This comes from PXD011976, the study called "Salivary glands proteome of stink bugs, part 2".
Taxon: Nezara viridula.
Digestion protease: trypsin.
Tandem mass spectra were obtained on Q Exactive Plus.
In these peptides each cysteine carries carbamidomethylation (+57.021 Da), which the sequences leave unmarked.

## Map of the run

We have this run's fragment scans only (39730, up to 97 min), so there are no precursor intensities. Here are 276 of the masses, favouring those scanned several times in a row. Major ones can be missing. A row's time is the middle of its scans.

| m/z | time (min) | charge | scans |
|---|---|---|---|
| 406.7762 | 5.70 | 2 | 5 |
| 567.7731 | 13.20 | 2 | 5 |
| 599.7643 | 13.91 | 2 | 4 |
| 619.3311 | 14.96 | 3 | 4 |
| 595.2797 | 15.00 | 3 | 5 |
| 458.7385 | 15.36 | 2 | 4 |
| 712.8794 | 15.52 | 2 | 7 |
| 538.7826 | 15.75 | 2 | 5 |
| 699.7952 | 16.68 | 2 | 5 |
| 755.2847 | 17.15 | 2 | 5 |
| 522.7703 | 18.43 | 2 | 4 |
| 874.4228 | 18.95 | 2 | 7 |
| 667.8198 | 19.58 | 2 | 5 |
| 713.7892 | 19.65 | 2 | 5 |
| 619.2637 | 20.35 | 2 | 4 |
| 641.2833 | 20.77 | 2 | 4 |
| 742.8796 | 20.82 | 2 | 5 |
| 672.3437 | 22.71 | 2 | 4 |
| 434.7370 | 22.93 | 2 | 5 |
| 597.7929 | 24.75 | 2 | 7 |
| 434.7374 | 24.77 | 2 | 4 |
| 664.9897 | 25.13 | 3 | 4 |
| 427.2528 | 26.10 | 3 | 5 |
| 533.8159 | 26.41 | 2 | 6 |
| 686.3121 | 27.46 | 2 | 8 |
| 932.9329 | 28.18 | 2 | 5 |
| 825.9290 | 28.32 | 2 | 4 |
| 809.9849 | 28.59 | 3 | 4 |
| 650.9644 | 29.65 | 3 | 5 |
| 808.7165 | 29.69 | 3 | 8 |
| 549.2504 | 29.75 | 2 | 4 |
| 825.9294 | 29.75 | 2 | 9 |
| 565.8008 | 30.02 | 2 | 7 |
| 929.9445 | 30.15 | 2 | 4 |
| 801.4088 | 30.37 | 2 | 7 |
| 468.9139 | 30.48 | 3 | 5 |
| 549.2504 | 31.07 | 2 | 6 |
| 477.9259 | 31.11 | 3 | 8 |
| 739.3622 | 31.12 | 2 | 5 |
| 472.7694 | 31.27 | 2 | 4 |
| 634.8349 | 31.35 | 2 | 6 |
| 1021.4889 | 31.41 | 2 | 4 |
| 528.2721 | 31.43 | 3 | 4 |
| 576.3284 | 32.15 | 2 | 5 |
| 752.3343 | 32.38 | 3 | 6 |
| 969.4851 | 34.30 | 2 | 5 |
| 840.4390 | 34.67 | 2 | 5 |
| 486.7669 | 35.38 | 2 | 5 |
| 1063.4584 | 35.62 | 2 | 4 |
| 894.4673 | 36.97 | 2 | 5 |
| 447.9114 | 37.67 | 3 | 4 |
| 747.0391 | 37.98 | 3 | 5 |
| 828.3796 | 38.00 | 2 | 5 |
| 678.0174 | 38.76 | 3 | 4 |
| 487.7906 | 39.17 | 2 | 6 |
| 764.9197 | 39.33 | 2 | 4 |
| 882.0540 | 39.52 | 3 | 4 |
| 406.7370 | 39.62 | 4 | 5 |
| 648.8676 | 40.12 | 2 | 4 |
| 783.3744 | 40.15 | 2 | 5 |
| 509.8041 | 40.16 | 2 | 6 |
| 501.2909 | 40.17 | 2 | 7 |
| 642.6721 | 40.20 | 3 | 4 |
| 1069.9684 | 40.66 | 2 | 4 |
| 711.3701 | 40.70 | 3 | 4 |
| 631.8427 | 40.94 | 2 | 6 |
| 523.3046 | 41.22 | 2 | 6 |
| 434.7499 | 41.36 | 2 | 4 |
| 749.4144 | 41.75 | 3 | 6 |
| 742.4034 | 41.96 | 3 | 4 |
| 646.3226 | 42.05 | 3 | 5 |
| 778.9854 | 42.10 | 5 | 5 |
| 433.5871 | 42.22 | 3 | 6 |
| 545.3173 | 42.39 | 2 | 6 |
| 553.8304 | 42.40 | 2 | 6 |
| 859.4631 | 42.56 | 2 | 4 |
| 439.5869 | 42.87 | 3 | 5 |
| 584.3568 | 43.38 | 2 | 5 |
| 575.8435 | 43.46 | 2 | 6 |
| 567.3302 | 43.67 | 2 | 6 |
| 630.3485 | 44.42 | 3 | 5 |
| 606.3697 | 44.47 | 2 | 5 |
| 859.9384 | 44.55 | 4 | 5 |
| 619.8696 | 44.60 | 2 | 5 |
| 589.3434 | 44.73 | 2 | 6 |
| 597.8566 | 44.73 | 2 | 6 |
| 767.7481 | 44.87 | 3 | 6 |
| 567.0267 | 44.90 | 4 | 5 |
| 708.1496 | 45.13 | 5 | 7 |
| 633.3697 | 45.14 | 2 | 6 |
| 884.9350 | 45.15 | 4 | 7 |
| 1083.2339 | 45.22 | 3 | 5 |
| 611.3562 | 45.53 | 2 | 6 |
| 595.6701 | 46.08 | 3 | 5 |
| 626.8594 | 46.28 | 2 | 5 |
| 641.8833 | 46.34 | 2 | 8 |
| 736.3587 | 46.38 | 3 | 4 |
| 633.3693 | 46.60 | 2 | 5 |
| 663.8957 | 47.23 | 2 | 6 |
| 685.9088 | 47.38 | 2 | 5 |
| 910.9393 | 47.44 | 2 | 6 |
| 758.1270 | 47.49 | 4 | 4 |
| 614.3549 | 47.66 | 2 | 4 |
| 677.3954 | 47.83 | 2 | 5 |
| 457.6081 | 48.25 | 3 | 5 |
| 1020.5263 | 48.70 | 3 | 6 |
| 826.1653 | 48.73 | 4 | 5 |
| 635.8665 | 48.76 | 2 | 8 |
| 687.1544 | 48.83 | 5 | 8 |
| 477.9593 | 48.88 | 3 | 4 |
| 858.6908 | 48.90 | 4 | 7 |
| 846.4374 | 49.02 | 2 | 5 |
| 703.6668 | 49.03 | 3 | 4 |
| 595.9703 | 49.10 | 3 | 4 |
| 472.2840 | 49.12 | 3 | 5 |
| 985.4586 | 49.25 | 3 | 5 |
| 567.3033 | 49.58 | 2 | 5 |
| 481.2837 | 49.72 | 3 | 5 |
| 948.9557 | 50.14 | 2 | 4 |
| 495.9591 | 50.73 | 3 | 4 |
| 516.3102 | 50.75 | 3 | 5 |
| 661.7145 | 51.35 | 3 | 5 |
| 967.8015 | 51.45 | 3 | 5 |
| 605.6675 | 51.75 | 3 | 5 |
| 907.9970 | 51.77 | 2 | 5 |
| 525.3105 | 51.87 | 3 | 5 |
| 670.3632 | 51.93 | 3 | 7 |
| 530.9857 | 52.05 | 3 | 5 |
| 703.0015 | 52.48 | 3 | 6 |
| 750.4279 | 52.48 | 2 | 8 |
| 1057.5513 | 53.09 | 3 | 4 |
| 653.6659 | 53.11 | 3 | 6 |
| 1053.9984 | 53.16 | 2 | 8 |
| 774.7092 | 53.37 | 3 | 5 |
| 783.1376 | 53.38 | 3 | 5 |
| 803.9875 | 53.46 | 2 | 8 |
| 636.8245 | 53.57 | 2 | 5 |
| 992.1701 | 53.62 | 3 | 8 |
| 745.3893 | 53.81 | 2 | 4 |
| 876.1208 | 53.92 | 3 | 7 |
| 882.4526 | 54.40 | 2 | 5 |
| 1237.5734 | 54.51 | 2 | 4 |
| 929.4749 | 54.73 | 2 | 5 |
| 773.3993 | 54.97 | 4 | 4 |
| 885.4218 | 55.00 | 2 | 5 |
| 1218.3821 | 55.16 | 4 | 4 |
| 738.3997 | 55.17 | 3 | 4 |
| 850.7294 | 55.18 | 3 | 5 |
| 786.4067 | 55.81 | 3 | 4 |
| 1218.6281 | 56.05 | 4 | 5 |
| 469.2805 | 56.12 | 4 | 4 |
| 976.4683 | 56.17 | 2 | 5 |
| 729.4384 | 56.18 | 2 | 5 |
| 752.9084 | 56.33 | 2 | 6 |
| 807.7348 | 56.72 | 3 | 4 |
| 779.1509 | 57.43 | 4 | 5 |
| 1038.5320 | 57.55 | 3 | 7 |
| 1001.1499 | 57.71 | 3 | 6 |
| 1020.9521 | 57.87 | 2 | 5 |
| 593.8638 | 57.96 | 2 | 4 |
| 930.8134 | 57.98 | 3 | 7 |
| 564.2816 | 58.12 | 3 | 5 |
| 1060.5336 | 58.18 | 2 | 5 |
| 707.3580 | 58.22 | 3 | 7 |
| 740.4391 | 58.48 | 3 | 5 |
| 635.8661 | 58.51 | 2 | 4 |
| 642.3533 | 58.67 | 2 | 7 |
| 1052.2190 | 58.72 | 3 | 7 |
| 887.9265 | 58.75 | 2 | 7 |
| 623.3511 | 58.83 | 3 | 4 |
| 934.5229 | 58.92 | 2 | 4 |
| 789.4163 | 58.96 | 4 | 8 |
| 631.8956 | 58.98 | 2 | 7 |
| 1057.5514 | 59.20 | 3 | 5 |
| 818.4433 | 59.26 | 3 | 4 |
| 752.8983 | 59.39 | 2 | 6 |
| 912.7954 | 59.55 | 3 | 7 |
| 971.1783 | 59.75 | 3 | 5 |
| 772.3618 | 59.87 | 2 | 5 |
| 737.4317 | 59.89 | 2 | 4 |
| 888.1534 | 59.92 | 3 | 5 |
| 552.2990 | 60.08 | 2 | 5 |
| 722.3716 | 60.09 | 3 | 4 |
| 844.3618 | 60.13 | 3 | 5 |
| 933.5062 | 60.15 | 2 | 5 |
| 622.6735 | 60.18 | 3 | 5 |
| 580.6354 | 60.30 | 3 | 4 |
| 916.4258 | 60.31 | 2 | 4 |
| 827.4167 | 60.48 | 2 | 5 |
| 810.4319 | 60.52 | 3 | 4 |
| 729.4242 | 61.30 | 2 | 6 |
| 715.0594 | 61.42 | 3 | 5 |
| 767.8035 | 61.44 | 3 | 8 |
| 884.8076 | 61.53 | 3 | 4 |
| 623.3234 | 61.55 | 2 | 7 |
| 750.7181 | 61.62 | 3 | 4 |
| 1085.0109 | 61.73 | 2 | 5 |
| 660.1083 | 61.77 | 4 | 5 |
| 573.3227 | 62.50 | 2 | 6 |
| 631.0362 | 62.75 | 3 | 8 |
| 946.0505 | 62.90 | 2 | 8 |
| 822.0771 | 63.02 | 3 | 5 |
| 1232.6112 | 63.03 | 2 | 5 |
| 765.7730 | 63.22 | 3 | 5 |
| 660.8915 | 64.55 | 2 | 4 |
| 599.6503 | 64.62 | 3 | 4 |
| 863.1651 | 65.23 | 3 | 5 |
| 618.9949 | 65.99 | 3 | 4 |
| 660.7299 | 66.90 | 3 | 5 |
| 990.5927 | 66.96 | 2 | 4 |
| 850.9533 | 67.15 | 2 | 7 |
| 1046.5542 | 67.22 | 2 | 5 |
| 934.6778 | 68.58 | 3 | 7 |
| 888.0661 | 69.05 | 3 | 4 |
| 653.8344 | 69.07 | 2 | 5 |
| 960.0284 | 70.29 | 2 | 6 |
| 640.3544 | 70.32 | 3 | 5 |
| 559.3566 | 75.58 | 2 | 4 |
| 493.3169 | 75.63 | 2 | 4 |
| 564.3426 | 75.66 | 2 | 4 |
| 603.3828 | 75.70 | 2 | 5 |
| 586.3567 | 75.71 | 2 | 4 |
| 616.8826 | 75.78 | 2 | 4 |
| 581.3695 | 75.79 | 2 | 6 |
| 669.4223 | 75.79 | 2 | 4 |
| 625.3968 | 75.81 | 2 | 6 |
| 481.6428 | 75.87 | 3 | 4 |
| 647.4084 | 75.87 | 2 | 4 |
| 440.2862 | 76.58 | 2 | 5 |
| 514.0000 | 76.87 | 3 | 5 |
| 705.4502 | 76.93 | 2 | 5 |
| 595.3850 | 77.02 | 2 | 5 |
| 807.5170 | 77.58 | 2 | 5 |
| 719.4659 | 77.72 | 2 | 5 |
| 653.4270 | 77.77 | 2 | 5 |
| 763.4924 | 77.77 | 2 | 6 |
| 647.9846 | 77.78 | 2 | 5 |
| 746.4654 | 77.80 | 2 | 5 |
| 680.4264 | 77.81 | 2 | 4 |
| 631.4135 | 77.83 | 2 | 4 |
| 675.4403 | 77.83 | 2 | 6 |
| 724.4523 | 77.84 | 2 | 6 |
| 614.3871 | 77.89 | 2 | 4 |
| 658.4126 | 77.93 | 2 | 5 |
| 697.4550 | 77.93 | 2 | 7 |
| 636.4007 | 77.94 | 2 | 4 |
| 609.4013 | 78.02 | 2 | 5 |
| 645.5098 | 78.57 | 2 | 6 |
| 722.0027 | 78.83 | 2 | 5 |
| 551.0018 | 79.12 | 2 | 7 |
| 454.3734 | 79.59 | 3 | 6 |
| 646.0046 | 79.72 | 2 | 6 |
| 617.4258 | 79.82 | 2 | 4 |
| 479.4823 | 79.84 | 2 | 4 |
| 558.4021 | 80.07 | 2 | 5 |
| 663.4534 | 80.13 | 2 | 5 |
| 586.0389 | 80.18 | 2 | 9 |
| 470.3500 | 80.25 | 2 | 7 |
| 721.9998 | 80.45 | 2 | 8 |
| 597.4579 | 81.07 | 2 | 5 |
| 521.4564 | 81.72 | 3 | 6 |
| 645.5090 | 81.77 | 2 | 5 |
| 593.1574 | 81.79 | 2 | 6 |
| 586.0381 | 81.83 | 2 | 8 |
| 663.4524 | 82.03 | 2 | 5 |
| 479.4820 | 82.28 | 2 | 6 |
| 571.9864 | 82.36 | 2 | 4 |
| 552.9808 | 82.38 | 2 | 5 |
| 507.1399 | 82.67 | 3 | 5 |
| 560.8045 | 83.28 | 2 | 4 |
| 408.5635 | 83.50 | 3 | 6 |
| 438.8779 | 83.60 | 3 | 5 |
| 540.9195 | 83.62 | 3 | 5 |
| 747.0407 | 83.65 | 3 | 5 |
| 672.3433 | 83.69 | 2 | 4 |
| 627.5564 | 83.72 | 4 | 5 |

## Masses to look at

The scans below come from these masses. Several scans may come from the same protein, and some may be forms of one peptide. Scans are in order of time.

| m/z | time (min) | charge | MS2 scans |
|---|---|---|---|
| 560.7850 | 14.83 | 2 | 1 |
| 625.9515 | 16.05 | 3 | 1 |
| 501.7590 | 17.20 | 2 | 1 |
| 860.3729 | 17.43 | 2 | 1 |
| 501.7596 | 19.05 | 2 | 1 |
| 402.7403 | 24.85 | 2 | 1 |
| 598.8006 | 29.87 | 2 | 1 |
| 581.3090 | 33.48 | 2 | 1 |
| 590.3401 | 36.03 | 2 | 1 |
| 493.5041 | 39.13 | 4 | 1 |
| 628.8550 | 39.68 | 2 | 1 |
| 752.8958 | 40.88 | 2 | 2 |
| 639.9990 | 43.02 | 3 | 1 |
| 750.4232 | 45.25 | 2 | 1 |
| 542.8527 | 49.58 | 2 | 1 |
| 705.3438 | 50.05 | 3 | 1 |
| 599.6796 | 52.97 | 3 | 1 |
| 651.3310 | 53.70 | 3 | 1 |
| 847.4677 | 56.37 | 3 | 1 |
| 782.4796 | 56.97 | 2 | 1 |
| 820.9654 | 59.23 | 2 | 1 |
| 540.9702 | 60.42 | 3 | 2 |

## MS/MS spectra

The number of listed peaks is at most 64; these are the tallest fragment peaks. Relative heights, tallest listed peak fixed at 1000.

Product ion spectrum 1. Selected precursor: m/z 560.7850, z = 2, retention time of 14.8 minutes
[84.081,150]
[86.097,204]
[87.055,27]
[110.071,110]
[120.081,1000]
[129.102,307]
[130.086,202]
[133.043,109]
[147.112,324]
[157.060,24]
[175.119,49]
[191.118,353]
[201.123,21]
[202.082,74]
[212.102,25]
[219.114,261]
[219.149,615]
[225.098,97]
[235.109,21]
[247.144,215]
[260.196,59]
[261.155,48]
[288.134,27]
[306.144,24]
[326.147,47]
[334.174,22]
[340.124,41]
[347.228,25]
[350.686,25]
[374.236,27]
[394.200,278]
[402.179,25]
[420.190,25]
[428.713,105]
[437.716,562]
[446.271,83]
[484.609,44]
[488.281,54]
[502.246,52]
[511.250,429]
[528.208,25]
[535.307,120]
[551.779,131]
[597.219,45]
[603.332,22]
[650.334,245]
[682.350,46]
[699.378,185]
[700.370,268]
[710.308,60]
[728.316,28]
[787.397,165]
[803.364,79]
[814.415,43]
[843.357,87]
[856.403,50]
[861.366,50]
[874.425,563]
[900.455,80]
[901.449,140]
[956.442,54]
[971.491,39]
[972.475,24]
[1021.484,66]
Interpreted peaks:
84.081: imm K-NH3
86.097: imm L/I
110.071: imm H
120.081: imm F
129.102: y1-H2O
130.086: y1-NH3
147.112: y1
201.123: int SL
219.149: a2
225.098: int SH
235.109: int FS
247.144: b2
260.196: y2
334.174: b3
340.124: int SHD
347.228: y3
394.200: y7^2
428.713: y8-H2O^2
437.716: y8^2
502.246: y9-H2O^2
511.250: y9^2
535.307: y5
551.779: p-H2O^2
650.334: y6
787.397: y7
843.357: b8-H2O
861.366: b8
874.425: y8
956.442: b9-H2O
1021.484: y9
Candidate: VFSHDSTSLK (high, 99%)
Source protein: S-formylglutathione hydrolase (NEZAVI_LOCUS12201, A0A9P0MT61)

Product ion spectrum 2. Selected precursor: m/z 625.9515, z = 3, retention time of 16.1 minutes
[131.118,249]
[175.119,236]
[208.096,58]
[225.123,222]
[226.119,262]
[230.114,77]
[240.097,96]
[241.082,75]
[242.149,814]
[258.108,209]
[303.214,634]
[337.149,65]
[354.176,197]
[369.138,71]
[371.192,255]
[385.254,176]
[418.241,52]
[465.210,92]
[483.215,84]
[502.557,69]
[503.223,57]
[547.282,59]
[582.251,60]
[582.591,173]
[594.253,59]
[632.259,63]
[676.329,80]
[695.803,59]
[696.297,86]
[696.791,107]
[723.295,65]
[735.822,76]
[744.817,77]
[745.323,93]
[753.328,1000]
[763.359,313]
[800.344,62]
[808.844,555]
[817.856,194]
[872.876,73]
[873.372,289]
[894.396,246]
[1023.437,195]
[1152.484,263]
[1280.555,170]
Interpreted peaks:
175.119: y1
225.123: b2-NH3
226.119: int PQ
230.114: int QE-CO
240.097: int QE-H2O
242.149: b2
258.108: int QE
303.214: y2
354.176: int PQQ
371.192: b3
418.241: y3
502.557: y12^3
503.223: y8-H2O^2
547.282: y4
632.259: y10-NH3^2
676.329: y5
695.803: y11-H2O^2
696.297: y11-NH3^2
744.817: y12-NH3^2
745.323: y12-NH3^2 isotope
753.328: y12^2
763.359: y6
808.844: y13-H2O^2
817.856: y13^2
872.876: y14-H2O^2
873.372: y14-NH3^2
894.396: y7
1023.437: y8
1152.484: y9
1280.555: y10
Candidate: IQEPQQEEMSEEDKR (high, 99%)
Source protein: 26S proteasome non-ATPase regulatory subunit 2 (NEZAVI_LOCUS13276, A0A9P0MVE6)

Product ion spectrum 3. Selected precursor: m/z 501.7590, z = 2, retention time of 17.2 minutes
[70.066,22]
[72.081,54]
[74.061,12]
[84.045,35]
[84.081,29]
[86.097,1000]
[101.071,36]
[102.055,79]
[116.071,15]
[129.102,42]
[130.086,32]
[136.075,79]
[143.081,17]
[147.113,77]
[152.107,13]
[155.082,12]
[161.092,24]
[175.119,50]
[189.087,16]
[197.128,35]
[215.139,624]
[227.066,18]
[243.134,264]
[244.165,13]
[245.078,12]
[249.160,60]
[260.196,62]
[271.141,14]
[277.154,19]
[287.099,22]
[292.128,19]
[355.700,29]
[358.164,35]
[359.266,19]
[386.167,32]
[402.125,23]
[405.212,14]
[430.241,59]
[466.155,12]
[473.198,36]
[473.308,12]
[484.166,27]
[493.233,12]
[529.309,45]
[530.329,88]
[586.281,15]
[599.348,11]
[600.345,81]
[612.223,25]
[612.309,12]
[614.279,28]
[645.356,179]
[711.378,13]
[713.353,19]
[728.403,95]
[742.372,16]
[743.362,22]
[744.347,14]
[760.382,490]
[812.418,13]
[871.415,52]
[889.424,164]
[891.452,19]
Interpreted peaks:
84.045: imm E-H2O
86.097: imm L/I
102.055: imm E
175.119: y1
215.139: a2
227.066: int ED-H2O
243.134: b2
245.078: int ED
358.164: b3
645.356: y5
742.372: y6-H2O
743.362: y6-NH3
760.382: y6
871.415: y7-H2O
889.424: y7
Candidate: LEDEDLLR (low, 60%)
Source protein: Protein kinase domain-containing protein (NEZAVI_LOCUS9251, A0A9P0HDB0), if the peptide is right

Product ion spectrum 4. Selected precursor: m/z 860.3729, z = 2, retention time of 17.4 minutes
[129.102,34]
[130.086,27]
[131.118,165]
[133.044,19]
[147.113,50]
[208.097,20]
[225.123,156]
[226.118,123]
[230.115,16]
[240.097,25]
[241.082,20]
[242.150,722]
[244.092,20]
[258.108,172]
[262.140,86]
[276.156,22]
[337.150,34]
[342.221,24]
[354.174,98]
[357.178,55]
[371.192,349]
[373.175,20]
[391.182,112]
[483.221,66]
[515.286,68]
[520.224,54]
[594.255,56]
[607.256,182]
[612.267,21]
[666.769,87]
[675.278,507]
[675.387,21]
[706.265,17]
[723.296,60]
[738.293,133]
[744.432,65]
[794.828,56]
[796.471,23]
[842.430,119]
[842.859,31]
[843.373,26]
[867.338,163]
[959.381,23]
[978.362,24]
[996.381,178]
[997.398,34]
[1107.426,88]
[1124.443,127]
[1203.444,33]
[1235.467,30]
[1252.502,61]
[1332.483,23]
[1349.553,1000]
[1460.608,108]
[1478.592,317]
Against scan 2, the neutral mass is about 156.10 Da lighter. The peaks in common include that scan's b2 and b3. Moved by the same mass: scan 2's y2 to 147.113 (y1 here), y3 to 262.140 (y2 here), y4 to 391.182 (y3 here), y5 to 520.224 (y4 here), y6 to 607.256 (y5 here).
Interpreted peaks:
129.102: y1-H2O
130.086: y1-NH3
147.113: y1
225.123: b2-NH3
226.118: int PQ
230.115: int QE-CO
240.097: int QE-H2O
242.150: b2
258.108: int QE
262.140: y2
354.174: int PQQ
371.192: b3
373.175: y3-H2O
391.182: y3
483.221: int QEPQ
520.224: y4
607.256: y5
666.769: y11-NH3^2
675.278: y11^2
738.293: y6
794.828: y13-H2O^2
867.338: y7
978.362: y8-H2O
996.381: y8
1124.443: y9
1235.467: y10-NH3
1252.502: y10
1349.553: y11
1478.592: y12
Candidate: IQEPQQEEMSEEDK (high, 99%)
Source protein: 26S proteasome non-ATPase regulatory subunit 2 (NEZAVI_LOCUS13276, A0A9P0MVE6)

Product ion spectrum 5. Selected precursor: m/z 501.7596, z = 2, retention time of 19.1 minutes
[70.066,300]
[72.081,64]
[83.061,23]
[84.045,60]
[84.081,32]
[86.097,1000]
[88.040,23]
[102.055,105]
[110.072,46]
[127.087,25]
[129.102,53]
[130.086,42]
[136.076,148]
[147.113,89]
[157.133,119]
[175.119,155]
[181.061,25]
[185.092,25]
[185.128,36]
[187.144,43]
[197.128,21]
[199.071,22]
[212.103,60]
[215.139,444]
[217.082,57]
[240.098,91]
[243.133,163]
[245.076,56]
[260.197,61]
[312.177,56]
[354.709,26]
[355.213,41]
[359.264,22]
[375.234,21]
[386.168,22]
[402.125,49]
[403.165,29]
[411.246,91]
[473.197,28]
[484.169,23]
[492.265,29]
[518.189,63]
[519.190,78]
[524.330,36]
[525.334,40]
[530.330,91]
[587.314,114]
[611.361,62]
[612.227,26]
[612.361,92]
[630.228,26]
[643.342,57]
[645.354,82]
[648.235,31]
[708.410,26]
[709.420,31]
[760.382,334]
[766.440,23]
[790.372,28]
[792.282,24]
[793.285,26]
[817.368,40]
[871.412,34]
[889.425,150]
Interpreted peaks:
84.045: imm E-H2O
86.097: imm L/I
88.040: imm D
102.055: imm E
175.119: y1
215.139: a2
217.082: int ED-CO
243.133: b2
245.076: int ED
645.354: y5
760.382: y6
871.412: y7-H2O
889.425: y7
Candidate: LEDEDLLR (medium, 70%)
Source protein: Protein kinase domain-containing protein (NEZAVI_LOCUS9251, A0A9P0HDB0), if the peptide is right

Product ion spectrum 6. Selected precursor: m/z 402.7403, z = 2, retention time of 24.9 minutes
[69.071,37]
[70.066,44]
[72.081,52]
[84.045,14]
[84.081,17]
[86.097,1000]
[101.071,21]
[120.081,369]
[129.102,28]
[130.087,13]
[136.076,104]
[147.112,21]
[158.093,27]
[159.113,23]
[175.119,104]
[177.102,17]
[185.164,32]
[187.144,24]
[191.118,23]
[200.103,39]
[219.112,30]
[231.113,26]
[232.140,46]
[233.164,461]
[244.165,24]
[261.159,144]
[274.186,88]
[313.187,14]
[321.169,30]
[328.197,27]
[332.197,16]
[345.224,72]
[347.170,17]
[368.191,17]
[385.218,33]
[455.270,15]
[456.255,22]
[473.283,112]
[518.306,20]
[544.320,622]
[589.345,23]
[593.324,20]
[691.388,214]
Interpreted peaks:
84.045: imm Q-NH3
86.097: imm L/I
101.071: imm Q
120.081: imm F
158.093: y1-NH3
175.119: y1
191.118: int FA-CO
200.103: int AQ
219.112: int FA
232.140: y2
233.164: a2
261.159: b2
313.187: int AQL
328.197: y3-NH3
332.197: b3
345.224: y3
347.170: int FAQ
455.270: y4-H2O
456.255: y4-NH3
473.283: y4
544.320: y5
691.388: y6
Candidate: IFAQLGR (high, 99%)
Source protein: 26S proteasome non-ATPase regulatory subunit 2 (NEZAVI_LOCUS13276, A0A9P0MVE6)

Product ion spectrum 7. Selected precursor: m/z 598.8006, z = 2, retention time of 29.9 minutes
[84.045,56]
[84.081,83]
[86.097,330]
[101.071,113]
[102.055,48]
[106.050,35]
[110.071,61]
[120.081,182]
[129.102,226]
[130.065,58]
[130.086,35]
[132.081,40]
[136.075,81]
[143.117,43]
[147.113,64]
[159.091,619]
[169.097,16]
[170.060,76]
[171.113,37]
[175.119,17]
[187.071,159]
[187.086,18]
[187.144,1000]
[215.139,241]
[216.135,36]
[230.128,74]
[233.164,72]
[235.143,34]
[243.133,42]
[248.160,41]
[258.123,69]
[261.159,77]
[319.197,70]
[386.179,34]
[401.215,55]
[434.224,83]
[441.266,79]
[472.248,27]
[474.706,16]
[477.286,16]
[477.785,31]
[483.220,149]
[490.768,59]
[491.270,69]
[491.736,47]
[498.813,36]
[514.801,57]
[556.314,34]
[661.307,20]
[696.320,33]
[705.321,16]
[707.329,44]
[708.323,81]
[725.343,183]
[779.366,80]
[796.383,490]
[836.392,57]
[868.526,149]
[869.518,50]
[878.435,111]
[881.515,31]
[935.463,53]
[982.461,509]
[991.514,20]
Interpreted peaks:
84.045: imm Q-NH3
84.081: imm K-NH3
86.097: imm L/I
101.071: imm Q
129.102: y1-H2O
130.086: y1-NH3
136.075: imm Y
147.113: y1
159.091: imm W
187.071: int DA
187.144: a2
215.139: b2
230.128: int WA-CO
248.160: y2
258.123: int WA
319.197: y3
386.179: int WAQ
401.215: b3
434.224: y4
483.220: y8-NH3^2
491.736: y8^2
707.329: y6-H2O
708.323: y6-NH3
725.343: y6
796.383: y7
982.461: y8
Candidate: TLWAQYDATK (high, 99%)
Source protein: S-formylglutathione hydrolase (NEZAVI_LOCUS12201, A0A9P0MT61)

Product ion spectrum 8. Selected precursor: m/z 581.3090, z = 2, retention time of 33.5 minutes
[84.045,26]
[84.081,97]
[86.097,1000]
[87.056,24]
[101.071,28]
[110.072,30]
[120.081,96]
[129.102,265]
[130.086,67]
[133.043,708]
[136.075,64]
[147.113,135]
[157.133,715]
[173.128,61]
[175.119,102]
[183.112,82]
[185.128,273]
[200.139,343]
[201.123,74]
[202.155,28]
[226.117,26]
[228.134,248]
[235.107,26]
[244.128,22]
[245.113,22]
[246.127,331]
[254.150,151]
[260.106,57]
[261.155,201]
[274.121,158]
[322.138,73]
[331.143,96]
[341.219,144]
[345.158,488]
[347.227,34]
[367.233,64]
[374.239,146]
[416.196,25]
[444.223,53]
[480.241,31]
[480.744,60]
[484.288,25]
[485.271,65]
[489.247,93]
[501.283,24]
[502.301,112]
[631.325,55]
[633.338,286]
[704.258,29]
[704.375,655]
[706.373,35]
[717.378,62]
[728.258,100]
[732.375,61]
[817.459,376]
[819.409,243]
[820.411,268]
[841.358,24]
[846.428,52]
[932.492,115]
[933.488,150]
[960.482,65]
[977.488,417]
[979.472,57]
Interpreted peaks:
84.045: imm Q-NH3
84.081: imm K-NH3
86.097: imm L/I
87.056: imm N
101.071: imm Q
129.102: y1-H2O
130.086: y1-NH3
133.043: imm C(cam)
147.113: y1
157.133: a2
185.128: b2
200.139: int LN-CO
228.134: int LN
244.128: y2-NH3
246.127: int LC-CO
260.106: int MQ
261.155: y2
274.121: int LC
331.143: int AMQ
345.158: b3
374.239: y3
484.288: y4-H2O
485.271: y4-NH3
489.247: y8^2
502.301: y4
633.338: y5
704.375: y6
817.459: y7
977.488: y8
Candidate: ALCLAMQLNK (high, 99%)
Source protein: 26S proteasome non-ATPase regulatory subunit 2 (NEZAVI_LOCUS13276, A0A9P0MVE6)

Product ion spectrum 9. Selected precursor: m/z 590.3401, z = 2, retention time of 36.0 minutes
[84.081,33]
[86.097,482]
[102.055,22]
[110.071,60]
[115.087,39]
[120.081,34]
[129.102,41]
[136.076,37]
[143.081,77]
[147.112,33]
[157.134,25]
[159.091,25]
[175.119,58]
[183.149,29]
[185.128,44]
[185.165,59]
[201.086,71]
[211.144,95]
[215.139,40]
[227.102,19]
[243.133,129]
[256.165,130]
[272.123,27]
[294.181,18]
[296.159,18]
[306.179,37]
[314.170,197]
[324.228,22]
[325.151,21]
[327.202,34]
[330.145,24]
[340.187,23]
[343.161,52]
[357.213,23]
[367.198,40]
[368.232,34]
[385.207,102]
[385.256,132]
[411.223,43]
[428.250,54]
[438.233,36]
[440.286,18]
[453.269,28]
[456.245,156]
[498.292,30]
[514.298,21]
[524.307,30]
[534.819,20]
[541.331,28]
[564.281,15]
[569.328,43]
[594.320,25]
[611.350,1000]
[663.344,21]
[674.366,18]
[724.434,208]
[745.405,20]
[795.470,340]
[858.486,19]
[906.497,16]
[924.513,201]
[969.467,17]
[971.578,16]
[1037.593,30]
Interpreted peaks:
86.097: imm L/I
102.055: imm E
115.087: a2
143.081: b2
157.134: int AL-CO
175.119: y1
183.149: int LP-CO
185.128: int AL
201.086: int EA
211.144: int LP
215.139: int LE-CO
227.102: int PE
243.133: int LE
256.165: b3
296.159: int ALE-H2O
306.179: y5^2
314.170: int ALE
340.187: int LPE
357.213: a4
367.198: b4-H2O
368.232: y3-NH3
385.207: b4
385.256: y3
411.223: int EALP
428.250: a5
438.233: b5-H2O
456.245: b5
514.298: y4
541.331: a6
569.328: b6
594.320: y5-NH3
611.350: y5
724.434: y6
795.470: y7
906.497: y8-H2O
924.513: y8
1037.593: y9
Candidate: AALEALPEPLR (high, 99%)
Source protein: 26S proteasome non-ATPase regulatory subunit 2 (NEZAVI_LOCUS13276, A0A9P0MVE6)

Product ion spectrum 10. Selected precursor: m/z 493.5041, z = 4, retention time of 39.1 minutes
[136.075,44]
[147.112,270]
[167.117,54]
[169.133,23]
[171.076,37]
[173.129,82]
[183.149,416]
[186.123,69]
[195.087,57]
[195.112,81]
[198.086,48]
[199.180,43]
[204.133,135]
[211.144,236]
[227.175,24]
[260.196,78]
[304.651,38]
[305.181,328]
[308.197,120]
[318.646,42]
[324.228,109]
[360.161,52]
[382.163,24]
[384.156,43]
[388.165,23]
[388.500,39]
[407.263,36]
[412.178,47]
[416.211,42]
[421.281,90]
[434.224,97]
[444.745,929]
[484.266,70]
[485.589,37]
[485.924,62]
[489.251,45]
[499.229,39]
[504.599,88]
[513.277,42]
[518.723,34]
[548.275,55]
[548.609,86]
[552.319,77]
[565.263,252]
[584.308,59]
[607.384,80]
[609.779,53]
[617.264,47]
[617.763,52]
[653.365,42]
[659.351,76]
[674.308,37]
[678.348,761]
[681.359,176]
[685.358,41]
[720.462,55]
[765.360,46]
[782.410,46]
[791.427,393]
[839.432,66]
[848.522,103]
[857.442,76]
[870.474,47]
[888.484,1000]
Interpreted peaks:
147.112: y1
198.086: b2-H2O
204.133: y3^2
260.196: y2
318.646: b6-H2O^2
407.263: y3
485.589: y14^3
485.924: y14^3 isotope
499.229: b5-H2O
504.599: y15^3
548.275: y16^3
548.609: y16^3 isotope
607.384: y5
617.264: b13-H2O^2
617.763: b13-H2O^2 isotope
659.351: y13^2
720.462: y6
848.522: y8
Candidate: QSIMGHSMGGHGALISFLK (fairly high, 95%)
Source protein: S-formylglutathione hydrolase (NEZAVI_LOCUS12201, A0A9P0MT61)

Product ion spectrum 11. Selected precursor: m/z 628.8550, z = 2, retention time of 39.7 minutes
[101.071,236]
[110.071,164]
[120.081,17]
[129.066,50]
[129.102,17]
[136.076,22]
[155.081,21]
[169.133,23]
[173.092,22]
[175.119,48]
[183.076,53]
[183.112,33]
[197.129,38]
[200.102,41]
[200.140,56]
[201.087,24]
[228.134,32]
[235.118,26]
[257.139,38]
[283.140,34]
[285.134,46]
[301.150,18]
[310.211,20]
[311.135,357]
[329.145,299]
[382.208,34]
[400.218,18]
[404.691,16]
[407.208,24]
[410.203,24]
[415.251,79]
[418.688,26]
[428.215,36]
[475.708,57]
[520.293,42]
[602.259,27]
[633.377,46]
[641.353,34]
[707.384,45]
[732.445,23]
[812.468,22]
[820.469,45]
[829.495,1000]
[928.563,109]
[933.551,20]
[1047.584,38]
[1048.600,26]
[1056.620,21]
Interpreted peaks:
101.071: imm Q
169.133: int VP-CO
173.092: a2
175.119: y1
183.076: b2-H2O
197.129: int VP
200.102: int AQ
200.140: int QV-CO
201.087: b2
228.134: int QV
301.150: a3
310.211: int PVI
311.135: b3-H2O
329.145: b3
400.218: a4
407.208: y3
410.203: b4-H2O
415.251: y7^2
428.215: b4
520.293: y4
633.377: y5
732.445: y6
812.468: y7-NH3
829.495: y7
928.563: y8
933.551: b9-H2O
1056.620: y9
Candidate: EAQVPVILTMR (high, 99%)
Source protein: S-formylglutathione hydrolase (NEZAVI_LOCUS12201, A0A9P0MT61)

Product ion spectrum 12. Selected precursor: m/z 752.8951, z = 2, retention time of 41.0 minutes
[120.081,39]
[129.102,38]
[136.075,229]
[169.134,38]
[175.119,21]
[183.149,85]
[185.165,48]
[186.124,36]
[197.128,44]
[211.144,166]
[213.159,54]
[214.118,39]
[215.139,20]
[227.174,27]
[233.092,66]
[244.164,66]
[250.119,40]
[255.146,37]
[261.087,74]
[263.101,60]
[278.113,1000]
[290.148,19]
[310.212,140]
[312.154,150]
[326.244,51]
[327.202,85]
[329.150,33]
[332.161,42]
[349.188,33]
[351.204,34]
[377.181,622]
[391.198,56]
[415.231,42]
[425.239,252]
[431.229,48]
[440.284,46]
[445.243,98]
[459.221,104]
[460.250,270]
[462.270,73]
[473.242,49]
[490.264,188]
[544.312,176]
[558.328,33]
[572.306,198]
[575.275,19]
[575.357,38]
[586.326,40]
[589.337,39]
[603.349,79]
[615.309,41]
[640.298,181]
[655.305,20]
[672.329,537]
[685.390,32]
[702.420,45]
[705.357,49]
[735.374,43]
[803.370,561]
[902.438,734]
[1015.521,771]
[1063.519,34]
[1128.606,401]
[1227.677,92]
Interpreted peaks:
136.075: imm Y
175.119: y1
185.165: int VI-CO
186.124: int NV-CO
213.159: int VI
214.118: int NV
227.174: int IL
250.119: a2
255.146: y2-NH3
261.087: b2-NH3
278.113: b2
326.244: int VIL
327.202: int NVI
349.188: a3
377.181: b3
440.284: int NVIL
460.250: y4
462.270: a4
473.242: b4-NH3
490.264: b4
575.275: y5
575.357: a5
586.326: b5-NH3
603.349: b5
655.305: y6-NH3
672.329: y6
685.390: b6-NH3
702.420: b6
803.370: y7
902.438: y8
1015.521: y9
1128.606: y10
1227.677: y11
Candidate: YNVILVMPDTSPR (high, 99%)
Source protein: S-formylglutathione hydrolase (NEZAVI_LOCUS12201, A0A9P0MT61)

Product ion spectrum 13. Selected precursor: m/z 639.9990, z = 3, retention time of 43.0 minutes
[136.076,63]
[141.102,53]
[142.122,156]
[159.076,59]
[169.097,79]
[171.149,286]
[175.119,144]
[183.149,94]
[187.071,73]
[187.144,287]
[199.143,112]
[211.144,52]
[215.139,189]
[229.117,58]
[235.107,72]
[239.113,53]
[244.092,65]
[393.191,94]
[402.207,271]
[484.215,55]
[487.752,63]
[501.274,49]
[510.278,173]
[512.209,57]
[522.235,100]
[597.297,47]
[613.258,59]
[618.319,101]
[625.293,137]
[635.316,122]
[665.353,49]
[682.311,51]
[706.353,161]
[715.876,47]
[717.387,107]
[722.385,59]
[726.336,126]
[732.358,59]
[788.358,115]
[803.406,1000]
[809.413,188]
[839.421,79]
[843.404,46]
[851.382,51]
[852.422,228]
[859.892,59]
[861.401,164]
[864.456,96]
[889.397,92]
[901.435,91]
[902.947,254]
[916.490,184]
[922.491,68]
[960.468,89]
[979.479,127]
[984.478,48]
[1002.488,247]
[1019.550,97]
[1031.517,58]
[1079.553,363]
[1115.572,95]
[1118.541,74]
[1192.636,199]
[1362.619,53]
Interpreted peaks:
136.076: imm Y
141.102: int PA-CO
159.076: int TG
169.097: int PA
175.119: y1
183.149: int IP-CO
187.144: a2
211.144: int IP
215.139: b2
239.113: int TH
393.191: y3
402.207: y7^2
522.235: y4
635.316: y5
665.353: y11^2
706.353: y6
715.876: y12^2
726.336: b7
803.406: y7
839.421: b8
852.422: y15^2
902.947: y16^2
916.490: y8
984.478: b9-H2O
1002.488: b9
1079.553: y9
1115.572: b10
1192.636: y10
Candidate: ITGTDTHLYIPALESMR (high, 99%)
Source protein: 26S proteasome non-ATPase regulatory subunit 2 (NEZAVI_LOCUS13276, A0A9P0MVE6)

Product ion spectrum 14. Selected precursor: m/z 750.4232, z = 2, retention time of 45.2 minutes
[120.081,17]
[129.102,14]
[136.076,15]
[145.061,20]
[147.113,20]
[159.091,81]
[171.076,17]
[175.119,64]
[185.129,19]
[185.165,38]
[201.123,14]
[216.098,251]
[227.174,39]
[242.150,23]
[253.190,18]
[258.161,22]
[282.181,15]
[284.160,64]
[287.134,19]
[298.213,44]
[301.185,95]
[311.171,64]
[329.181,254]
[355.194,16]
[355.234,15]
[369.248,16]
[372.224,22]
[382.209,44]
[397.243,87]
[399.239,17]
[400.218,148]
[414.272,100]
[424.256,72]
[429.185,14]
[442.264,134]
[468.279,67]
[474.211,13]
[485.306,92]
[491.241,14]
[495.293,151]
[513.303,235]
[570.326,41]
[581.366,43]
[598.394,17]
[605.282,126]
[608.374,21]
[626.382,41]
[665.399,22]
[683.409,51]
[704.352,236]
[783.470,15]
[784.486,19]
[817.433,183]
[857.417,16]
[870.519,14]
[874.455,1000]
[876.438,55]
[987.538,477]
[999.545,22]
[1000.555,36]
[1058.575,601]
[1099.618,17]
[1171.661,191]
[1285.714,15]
Interpreted peaks:
145.061: b2
175.119: y1
185.129: int AL
216.098: b3
227.174: int LL
242.150: int GAL
298.213: int ALL
301.185: a4
311.171: b4-H2O
329.181: b4
355.234: int GALL
369.248: int ALLA
414.272: a5
424.256: b5-H2O
442.264: b5
474.211: y4-NH3
485.306: a6
491.241: y4
495.293: b6-H2O
513.303: b6
598.394: a7
605.282: y5
608.374: b7-H2O
626.382: b7
665.399: b8-H2O
683.409: b8
704.352: y6
817.433: y7
874.455: y8
987.538: y9
1058.575: y10
1171.661: y11
Candidate: SGALLALGIVNCGVR (high, 99%)
Source protein: 26S proteasome non-ATPase regulatory subunit 2 (NEZAVI_LOCUS13276, A0A9P0MVE6)

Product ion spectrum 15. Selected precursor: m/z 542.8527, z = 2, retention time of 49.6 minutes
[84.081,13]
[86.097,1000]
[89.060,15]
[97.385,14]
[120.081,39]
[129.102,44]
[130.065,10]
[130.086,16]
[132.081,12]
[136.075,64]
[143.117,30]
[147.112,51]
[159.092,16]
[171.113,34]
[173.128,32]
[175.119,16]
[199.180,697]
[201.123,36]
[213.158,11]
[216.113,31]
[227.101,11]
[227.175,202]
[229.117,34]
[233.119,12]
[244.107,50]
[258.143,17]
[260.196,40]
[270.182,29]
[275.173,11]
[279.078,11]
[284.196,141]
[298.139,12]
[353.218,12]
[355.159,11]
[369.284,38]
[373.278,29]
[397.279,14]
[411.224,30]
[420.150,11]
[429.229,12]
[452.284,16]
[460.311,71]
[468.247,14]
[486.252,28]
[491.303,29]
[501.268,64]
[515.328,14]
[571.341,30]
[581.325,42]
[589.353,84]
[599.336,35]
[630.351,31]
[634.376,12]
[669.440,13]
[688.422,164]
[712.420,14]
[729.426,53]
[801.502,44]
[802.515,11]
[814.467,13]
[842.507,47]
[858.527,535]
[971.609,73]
Interpreted peaks:
84.081: imm K-NH3
86.097: imm L/I
129.102: y1-H2O
130.086: y1-NH3
143.117: int LG-CO
147.112: y1
171.113: int LG
173.128: int SI-CO
199.180: a2
201.123: int SI
213.158: int LV
227.175: b2
229.117: int VE
260.196: y2
270.182: int GLV
284.196: b3
369.284: a4
373.278: y3
397.279: b4
460.311: y4
571.341: y5-H2O
589.353: y5
688.422: y6
712.420: b7
801.502: y7
858.527: y8
971.609: y9
Candidate: LLGLVESIIK (high, 99%)
Source protein: 26S proteasome non-ATPase regulatory subunit 2 (NEZAVI_LOCUS13276, A0A9P0MVE6)

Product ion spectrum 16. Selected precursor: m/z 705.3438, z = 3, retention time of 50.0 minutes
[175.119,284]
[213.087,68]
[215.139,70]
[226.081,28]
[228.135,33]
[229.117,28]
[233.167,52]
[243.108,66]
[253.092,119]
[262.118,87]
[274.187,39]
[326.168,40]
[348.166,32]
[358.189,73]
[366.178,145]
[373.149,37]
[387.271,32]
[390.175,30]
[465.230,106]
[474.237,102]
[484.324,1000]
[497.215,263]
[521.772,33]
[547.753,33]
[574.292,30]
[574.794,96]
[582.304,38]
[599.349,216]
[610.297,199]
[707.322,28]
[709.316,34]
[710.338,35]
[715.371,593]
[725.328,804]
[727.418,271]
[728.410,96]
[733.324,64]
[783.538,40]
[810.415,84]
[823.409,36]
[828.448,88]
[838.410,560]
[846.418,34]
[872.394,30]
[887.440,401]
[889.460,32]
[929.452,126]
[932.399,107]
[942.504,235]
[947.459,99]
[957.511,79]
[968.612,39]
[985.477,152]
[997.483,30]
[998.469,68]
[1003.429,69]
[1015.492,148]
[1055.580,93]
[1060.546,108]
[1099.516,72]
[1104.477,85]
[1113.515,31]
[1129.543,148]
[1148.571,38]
Interpreted peaks:
175.119: y1
213.087: int DP
229.117: int DL
243.108: int NQ
253.092: b2
262.118: int FN
274.187: y2
326.168: int DPL
348.166: b3-H2O
366.178: b3
387.271: y3
390.175: int FNQ
484.324: y4
497.215: b4
582.304: a5
599.349: y5
610.297: b5
707.322: b6-H2O
725.328: b6
727.418: y6
810.415: a7
838.410: b7
887.440: y7
985.477: b8
997.483: y8-H2O
998.469: y8-NH3
1015.492: y8
1099.516: b9
1129.543: y9
Candidate: HDLMIDIFNQCQDPLVR (high, 99%)
Source protein: 26S proteasome non-ATPase regulatory subunit 2 (NEZAVI_LOCUS13276, A0A9P0MVE6)
Likely co-fragmented peptide: KCPFEAITIINLPSNLER/3 at m/z 705.71, with y6 715.371, b7 846.418, y8 942.504, b8 947.459, y9 1055.580, b9 1060.546

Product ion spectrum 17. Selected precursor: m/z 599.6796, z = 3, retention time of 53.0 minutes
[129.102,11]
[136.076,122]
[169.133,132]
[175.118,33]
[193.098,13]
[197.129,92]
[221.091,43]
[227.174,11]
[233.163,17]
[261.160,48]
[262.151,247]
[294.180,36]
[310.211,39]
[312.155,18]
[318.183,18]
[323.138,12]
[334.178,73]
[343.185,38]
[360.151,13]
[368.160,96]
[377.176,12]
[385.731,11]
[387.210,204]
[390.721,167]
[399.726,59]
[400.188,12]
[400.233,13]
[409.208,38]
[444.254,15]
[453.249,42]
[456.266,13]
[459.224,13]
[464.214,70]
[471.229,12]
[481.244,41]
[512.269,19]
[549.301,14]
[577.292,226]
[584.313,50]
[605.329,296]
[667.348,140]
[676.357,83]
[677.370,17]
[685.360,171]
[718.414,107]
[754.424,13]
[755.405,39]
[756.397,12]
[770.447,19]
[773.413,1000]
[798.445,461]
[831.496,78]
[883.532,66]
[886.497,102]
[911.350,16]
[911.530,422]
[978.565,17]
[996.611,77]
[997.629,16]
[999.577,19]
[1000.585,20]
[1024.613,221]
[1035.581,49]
Interpreted peaks:
169.133: int PV-CO
175.118: y1
197.129: int PV
227.174: int LL
262.151: y2
310.211: int LPV
334.178: b6-H2O^2
343.185: b6^2
360.151: y3-NH3
377.176: y3
387.210: y7^2
390.721: b7-H2O^2
399.726: b7^2
400.188: b3
456.266: b8^2
471.229: b4
512.269: int PVLSD
577.292: y5
584.313: b5
667.348: b6-H2O
676.357: y6
685.360: b6
755.405: y7-H2O
770.447: a7
773.413: y7
798.445: b7
883.532: a8
886.497: y8
911.530: b8
996.611: a9
999.577: y9
1000.585: y9 isotope
1024.613: b9
Candidate: RQDAITLLLPVLSDSR (high, 99%)
Source protein: 26S proteasome non-ATPase regulatory subunit 2 (NEZAVI_LOCUS13276, A0A9P0MVE6)

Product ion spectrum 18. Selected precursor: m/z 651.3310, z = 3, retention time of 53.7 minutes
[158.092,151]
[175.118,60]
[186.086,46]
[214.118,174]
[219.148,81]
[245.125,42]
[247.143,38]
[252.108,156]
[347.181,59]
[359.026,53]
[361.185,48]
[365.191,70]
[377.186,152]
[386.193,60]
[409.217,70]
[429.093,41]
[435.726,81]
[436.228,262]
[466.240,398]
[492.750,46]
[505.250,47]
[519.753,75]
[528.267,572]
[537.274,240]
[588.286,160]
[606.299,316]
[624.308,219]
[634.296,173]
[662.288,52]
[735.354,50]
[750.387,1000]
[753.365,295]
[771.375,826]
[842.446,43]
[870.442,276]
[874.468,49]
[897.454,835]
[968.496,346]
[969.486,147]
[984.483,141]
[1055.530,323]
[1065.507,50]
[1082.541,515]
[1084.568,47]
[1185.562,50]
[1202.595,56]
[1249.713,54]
Interpreted peaks:
158.092: y1-NH3
175.118: y1
186.086: int NA
214.118: int VN
219.148: int FV-CO
245.125: y2-NH3
247.143: int FV
252.108: b2
347.181: b3-H2O
361.185: int FVN
365.191: b3
377.186: b7-H2O^2
386.193: b7^2
409.217: y3
435.726: b8^2
436.228: b4
466.240: y4
492.750: b9^2
505.250: b5-H2O
519.753: b10-NH3^2
528.267: b10^2
537.274: y5
606.299: b6-H2O
624.308: b6
634.296: y6-NH3
735.354: b14-NH3^2
750.387: y7
753.365: b7-H2O
771.375: b7
842.446: a8
870.442: b8
897.454: y8
968.496: y9
984.483: b9
1055.530: b10
1065.507: y10-NH3
1082.541: y10
1185.562: b11-NH3
1202.595: b11
Candidate: HNLASTFVNAFVNAGFSR (high, 99%)
Source protein: 26S proteasome non-ATPase regulatory subunit 2 (NEZAVI_LOCUS13276, A0A9P0MVE6)

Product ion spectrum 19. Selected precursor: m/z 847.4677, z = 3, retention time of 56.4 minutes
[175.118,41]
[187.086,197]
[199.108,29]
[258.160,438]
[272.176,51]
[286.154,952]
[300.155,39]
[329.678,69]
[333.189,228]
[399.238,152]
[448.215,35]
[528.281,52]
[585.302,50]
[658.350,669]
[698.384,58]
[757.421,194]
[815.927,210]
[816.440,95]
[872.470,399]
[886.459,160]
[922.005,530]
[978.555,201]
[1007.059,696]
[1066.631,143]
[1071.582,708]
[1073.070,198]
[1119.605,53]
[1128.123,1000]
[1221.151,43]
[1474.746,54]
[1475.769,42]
Interpreted peaks:
175.118: y1
199.108: int PT
258.160: a2
286.154: b2
300.155: int LEG
329.678: y6^2
333.189: y3
399.238: b3
448.215: y4
528.281: b4
585.302: b5
658.350: y6
698.384: b6
757.421: y7
815.927: y14^2
872.470: y15^2
886.459: y8
922.005: y16^2
978.555: y17^2
1007.059: y18^2
1066.631: b9
1071.582: y19^2
1119.605: y20-NH3^2
1128.123: y20^2
1221.151: y21^2
1474.746: y13
Candidate: VWLEGLVLRPTYNLEVPLDSAR (high, 99%)
Source protein: 26S proteasome non-ATPase regulatory subunit 2 (NEZAVI_LOCUS13276, A0A9P0MVE6)

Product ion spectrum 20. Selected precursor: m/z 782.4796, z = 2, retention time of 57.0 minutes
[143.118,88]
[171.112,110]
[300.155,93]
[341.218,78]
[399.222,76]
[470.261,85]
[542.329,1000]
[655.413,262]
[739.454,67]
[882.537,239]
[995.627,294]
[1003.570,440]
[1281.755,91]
Interpreted peaks:
143.118: a2
171.112: b2
300.155: int LGE
341.218: b4
399.222: int VLGE
470.261: b5
542.329: y5
655.413: y6
882.537: y8
995.627: y9
Candidate: AVLGEVLNILPGLQK (high, 99%)
Source protein: DnaJ homolog subfamily C member 10 (NEZAVI_LOCUS8238, A0A9P0HAZ7)

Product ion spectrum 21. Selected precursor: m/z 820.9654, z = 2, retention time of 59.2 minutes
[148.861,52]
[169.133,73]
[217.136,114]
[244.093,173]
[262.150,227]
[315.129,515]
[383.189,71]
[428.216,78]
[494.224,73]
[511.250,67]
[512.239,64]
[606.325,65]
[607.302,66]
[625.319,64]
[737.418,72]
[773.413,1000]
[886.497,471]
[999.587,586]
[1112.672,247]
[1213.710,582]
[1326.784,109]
Against scan 17, this peptide measures about 156.10 Da lighter. Recurring here: scan 17's y2, y7, y8 and y9. Moved by the same mass: scan 17's b3 to 244.093 (b2 here), b4 to 315.129 (b3 here), b5 to 428.216 (b4 here).
Interpreted peaks:
244.093: b2
262.150: y2
315.129: b3
428.216: b4
511.250: b5-H2O
512.239: b5-NH3
625.319: b6-NH3
737.418: b7-H2O
773.413: y7
886.497: y8
999.587: y9
1112.672: y10
1213.710: y11
1326.784: y12
Candidate: QDAITLLLPVLSDSR (high, 99%)
Source protein: 26S proteasome non-ATPase regulatory subunit 2 (NEZAVI_LOCUS13276, A0A9P0MVE6)

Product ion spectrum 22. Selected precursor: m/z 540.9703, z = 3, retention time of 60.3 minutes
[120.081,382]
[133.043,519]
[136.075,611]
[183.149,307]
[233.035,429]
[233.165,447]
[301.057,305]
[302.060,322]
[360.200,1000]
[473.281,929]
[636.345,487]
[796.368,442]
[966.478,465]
Interpreted peaks:
120.081: imm F
133.043: imm C(cam)
136.075: imm Y
233.165: a2
360.200: y3
473.281: y4
636.345: y5
796.368: y6
966.478: y8
Candidate: FLPLALGLCYLGQR (fairly high, 90%)
Source protein: 26S proteasome non-ATPase regulatory subunit 2 (NEZAVI_LOCUS13276, A0A9P0MVE6)

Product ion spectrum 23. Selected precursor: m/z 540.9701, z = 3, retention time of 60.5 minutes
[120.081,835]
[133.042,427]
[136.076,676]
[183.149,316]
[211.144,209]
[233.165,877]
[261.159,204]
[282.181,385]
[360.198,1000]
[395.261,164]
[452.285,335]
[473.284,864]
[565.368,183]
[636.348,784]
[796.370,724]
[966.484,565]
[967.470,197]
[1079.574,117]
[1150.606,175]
The same precursor as scan 22 and at about the same time. Recurring here: scan 22's y3, y4, y5, y6 and y8.
Interpreted peaks:
120.081: imm F
133.042: imm C(cam)
136.076: imm Y
183.149: int LP-CO
211.144: int LP
233.165: a2
261.159: b2
282.181: int PLA
360.198: y3
452.285: int PLALG
473.284: y4
565.368: int PLALGL
636.348: y5
796.370: y6
966.484: y8
1079.574: y9
1150.606: y10
Candidate: FLPLALGLCYLGQR (high, 99%)
Source protein: 26S proteasome non-ATPase regulatory subunit 2 (NEZAVI_LOCUS13276, A0A9P0MVE6)

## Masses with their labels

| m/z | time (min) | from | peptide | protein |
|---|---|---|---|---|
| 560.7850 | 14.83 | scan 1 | VFSHDSTSLK | S-formylglutathione hydrolase (A0A9P0MT61) |
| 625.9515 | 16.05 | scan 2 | IQEPQQEEMSEEDKR | 26S proteasome non-ATPase regulatory subunit 2 (A0A9P0MVE6) |
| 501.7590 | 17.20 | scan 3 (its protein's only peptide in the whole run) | LEDEDLLR (uncertain) | Protein kinase domain-containing protein (A0A9P0HDB0), if the peptide is right (rests on one peptide) |
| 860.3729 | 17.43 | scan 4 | IQEPQQEEMSEEDK | 26S proteasome non-ATPase regulatory subunit 2 (A0A9P0MVE6) |
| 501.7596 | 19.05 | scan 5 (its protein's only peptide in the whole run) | LEDEDLLR (uncertain) | Protein kinase domain-containing protein (A0A9P0HDB0), if the peptide is right (rests on one peptide) |
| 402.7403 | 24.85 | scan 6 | IFAQLGR | 26S proteasome non-ATPase regulatory subunit 2 (A0A9P0MVE6) |
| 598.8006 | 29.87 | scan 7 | TLWAQYDATK | S-formylglutathione hydrolase (A0A9P0MT61) |
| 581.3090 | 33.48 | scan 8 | ALCLAMQLNK | 26S proteasome non-ATPase regulatory subunit 2 (A0A9P0MVE6) |
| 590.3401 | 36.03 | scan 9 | AALEALPEPLR | 26S proteasome non-ATPase regulatory subunit 2 (A0A9P0MVE6) |
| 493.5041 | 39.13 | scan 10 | QSIMGHSMGGHGALISFLK | S-formylglutathione hydrolase (A0A9P0MT61) |
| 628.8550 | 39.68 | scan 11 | EAQVPVILTMR | S-formylglutathione hydrolase (A0A9P0MT61) |
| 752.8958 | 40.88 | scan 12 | YNVILVMPDTSPR | S-formylglutathione hydrolase (A0A9P0MT61) |
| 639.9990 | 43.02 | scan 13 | ITGTDTHLYIPALESMR | 26S proteasome non-ATPase regulatory subunit 2 (A0A9P0MVE6) |
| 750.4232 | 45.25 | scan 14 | SGALLALGIVNCGVR | 26S proteasome non-ATPase regulatory subunit 2 (A0A9P0MVE6) |
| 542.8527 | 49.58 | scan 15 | LLGLVESIIK | 26S proteasome non-ATPase regulatory subunit 2 (A0A9P0MVE6) |
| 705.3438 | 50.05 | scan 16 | HDLMIDIFNQCQDPLVR | 26S proteasome non-ATPase regulatory subunit 2 (A0A9P0MVE6) |
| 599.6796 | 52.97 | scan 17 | RQDAITLLLPVLSDSR | 26S proteasome non-ATPase regulatory subunit 2 (A0A9P0MVE6) |
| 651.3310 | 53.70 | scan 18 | HNLASTFVNAFVNAGFSR | 26S proteasome non-ATPase regulatory subunit 2 (A0A9P0MVE6) |
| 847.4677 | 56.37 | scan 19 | VWLEGLVLRPTYNLEVPLDSAR | 26S proteasome non-ATPase regulatory subunit 2 (A0A9P0MVE6) |
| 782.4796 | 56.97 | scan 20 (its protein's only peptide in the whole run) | AVLGEVLNILPGLQK | DnaJ homolog subfamily C member 10 (A0A9P0HAZ7) (rests on one peptide) |
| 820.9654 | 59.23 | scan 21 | QDAITLLLPVLSDSR | 26S proteasome non-ATPase regulatory subunit 2 (A0A9P0MVE6) |
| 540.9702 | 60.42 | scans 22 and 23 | FLPLALGLCYLGQR | 26S proteasome non-ATPase regulatory subunit 2 (A0A9P0MVE6) |

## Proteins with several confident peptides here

- Scans 1, 7, 10, 11 and 12: 5 peptides of S-formylglutathione hydrolase (NEZAVI_LOCUS12201, A0A9P0MT61). These scans cover residues 19-28, 75-87, 144-162, 198-207 and 246-256 of its 286 residues.
- Scans 2, 4, 6, 8, 9, 13, 14, 15, 16, 17, 18, 19, 21, 22 and 23: 14 peptides of 26S proteasome non-ATPase regulatory subunit 2 (NEZAVI_LOCUS13276, A0A9P0MVE6). These scans cover residues 4-18, 30-46, 148-157, 229-255, 315-354, 410-424, 462-477, 526-539, 547-557 and 648-654 of its 880 residues.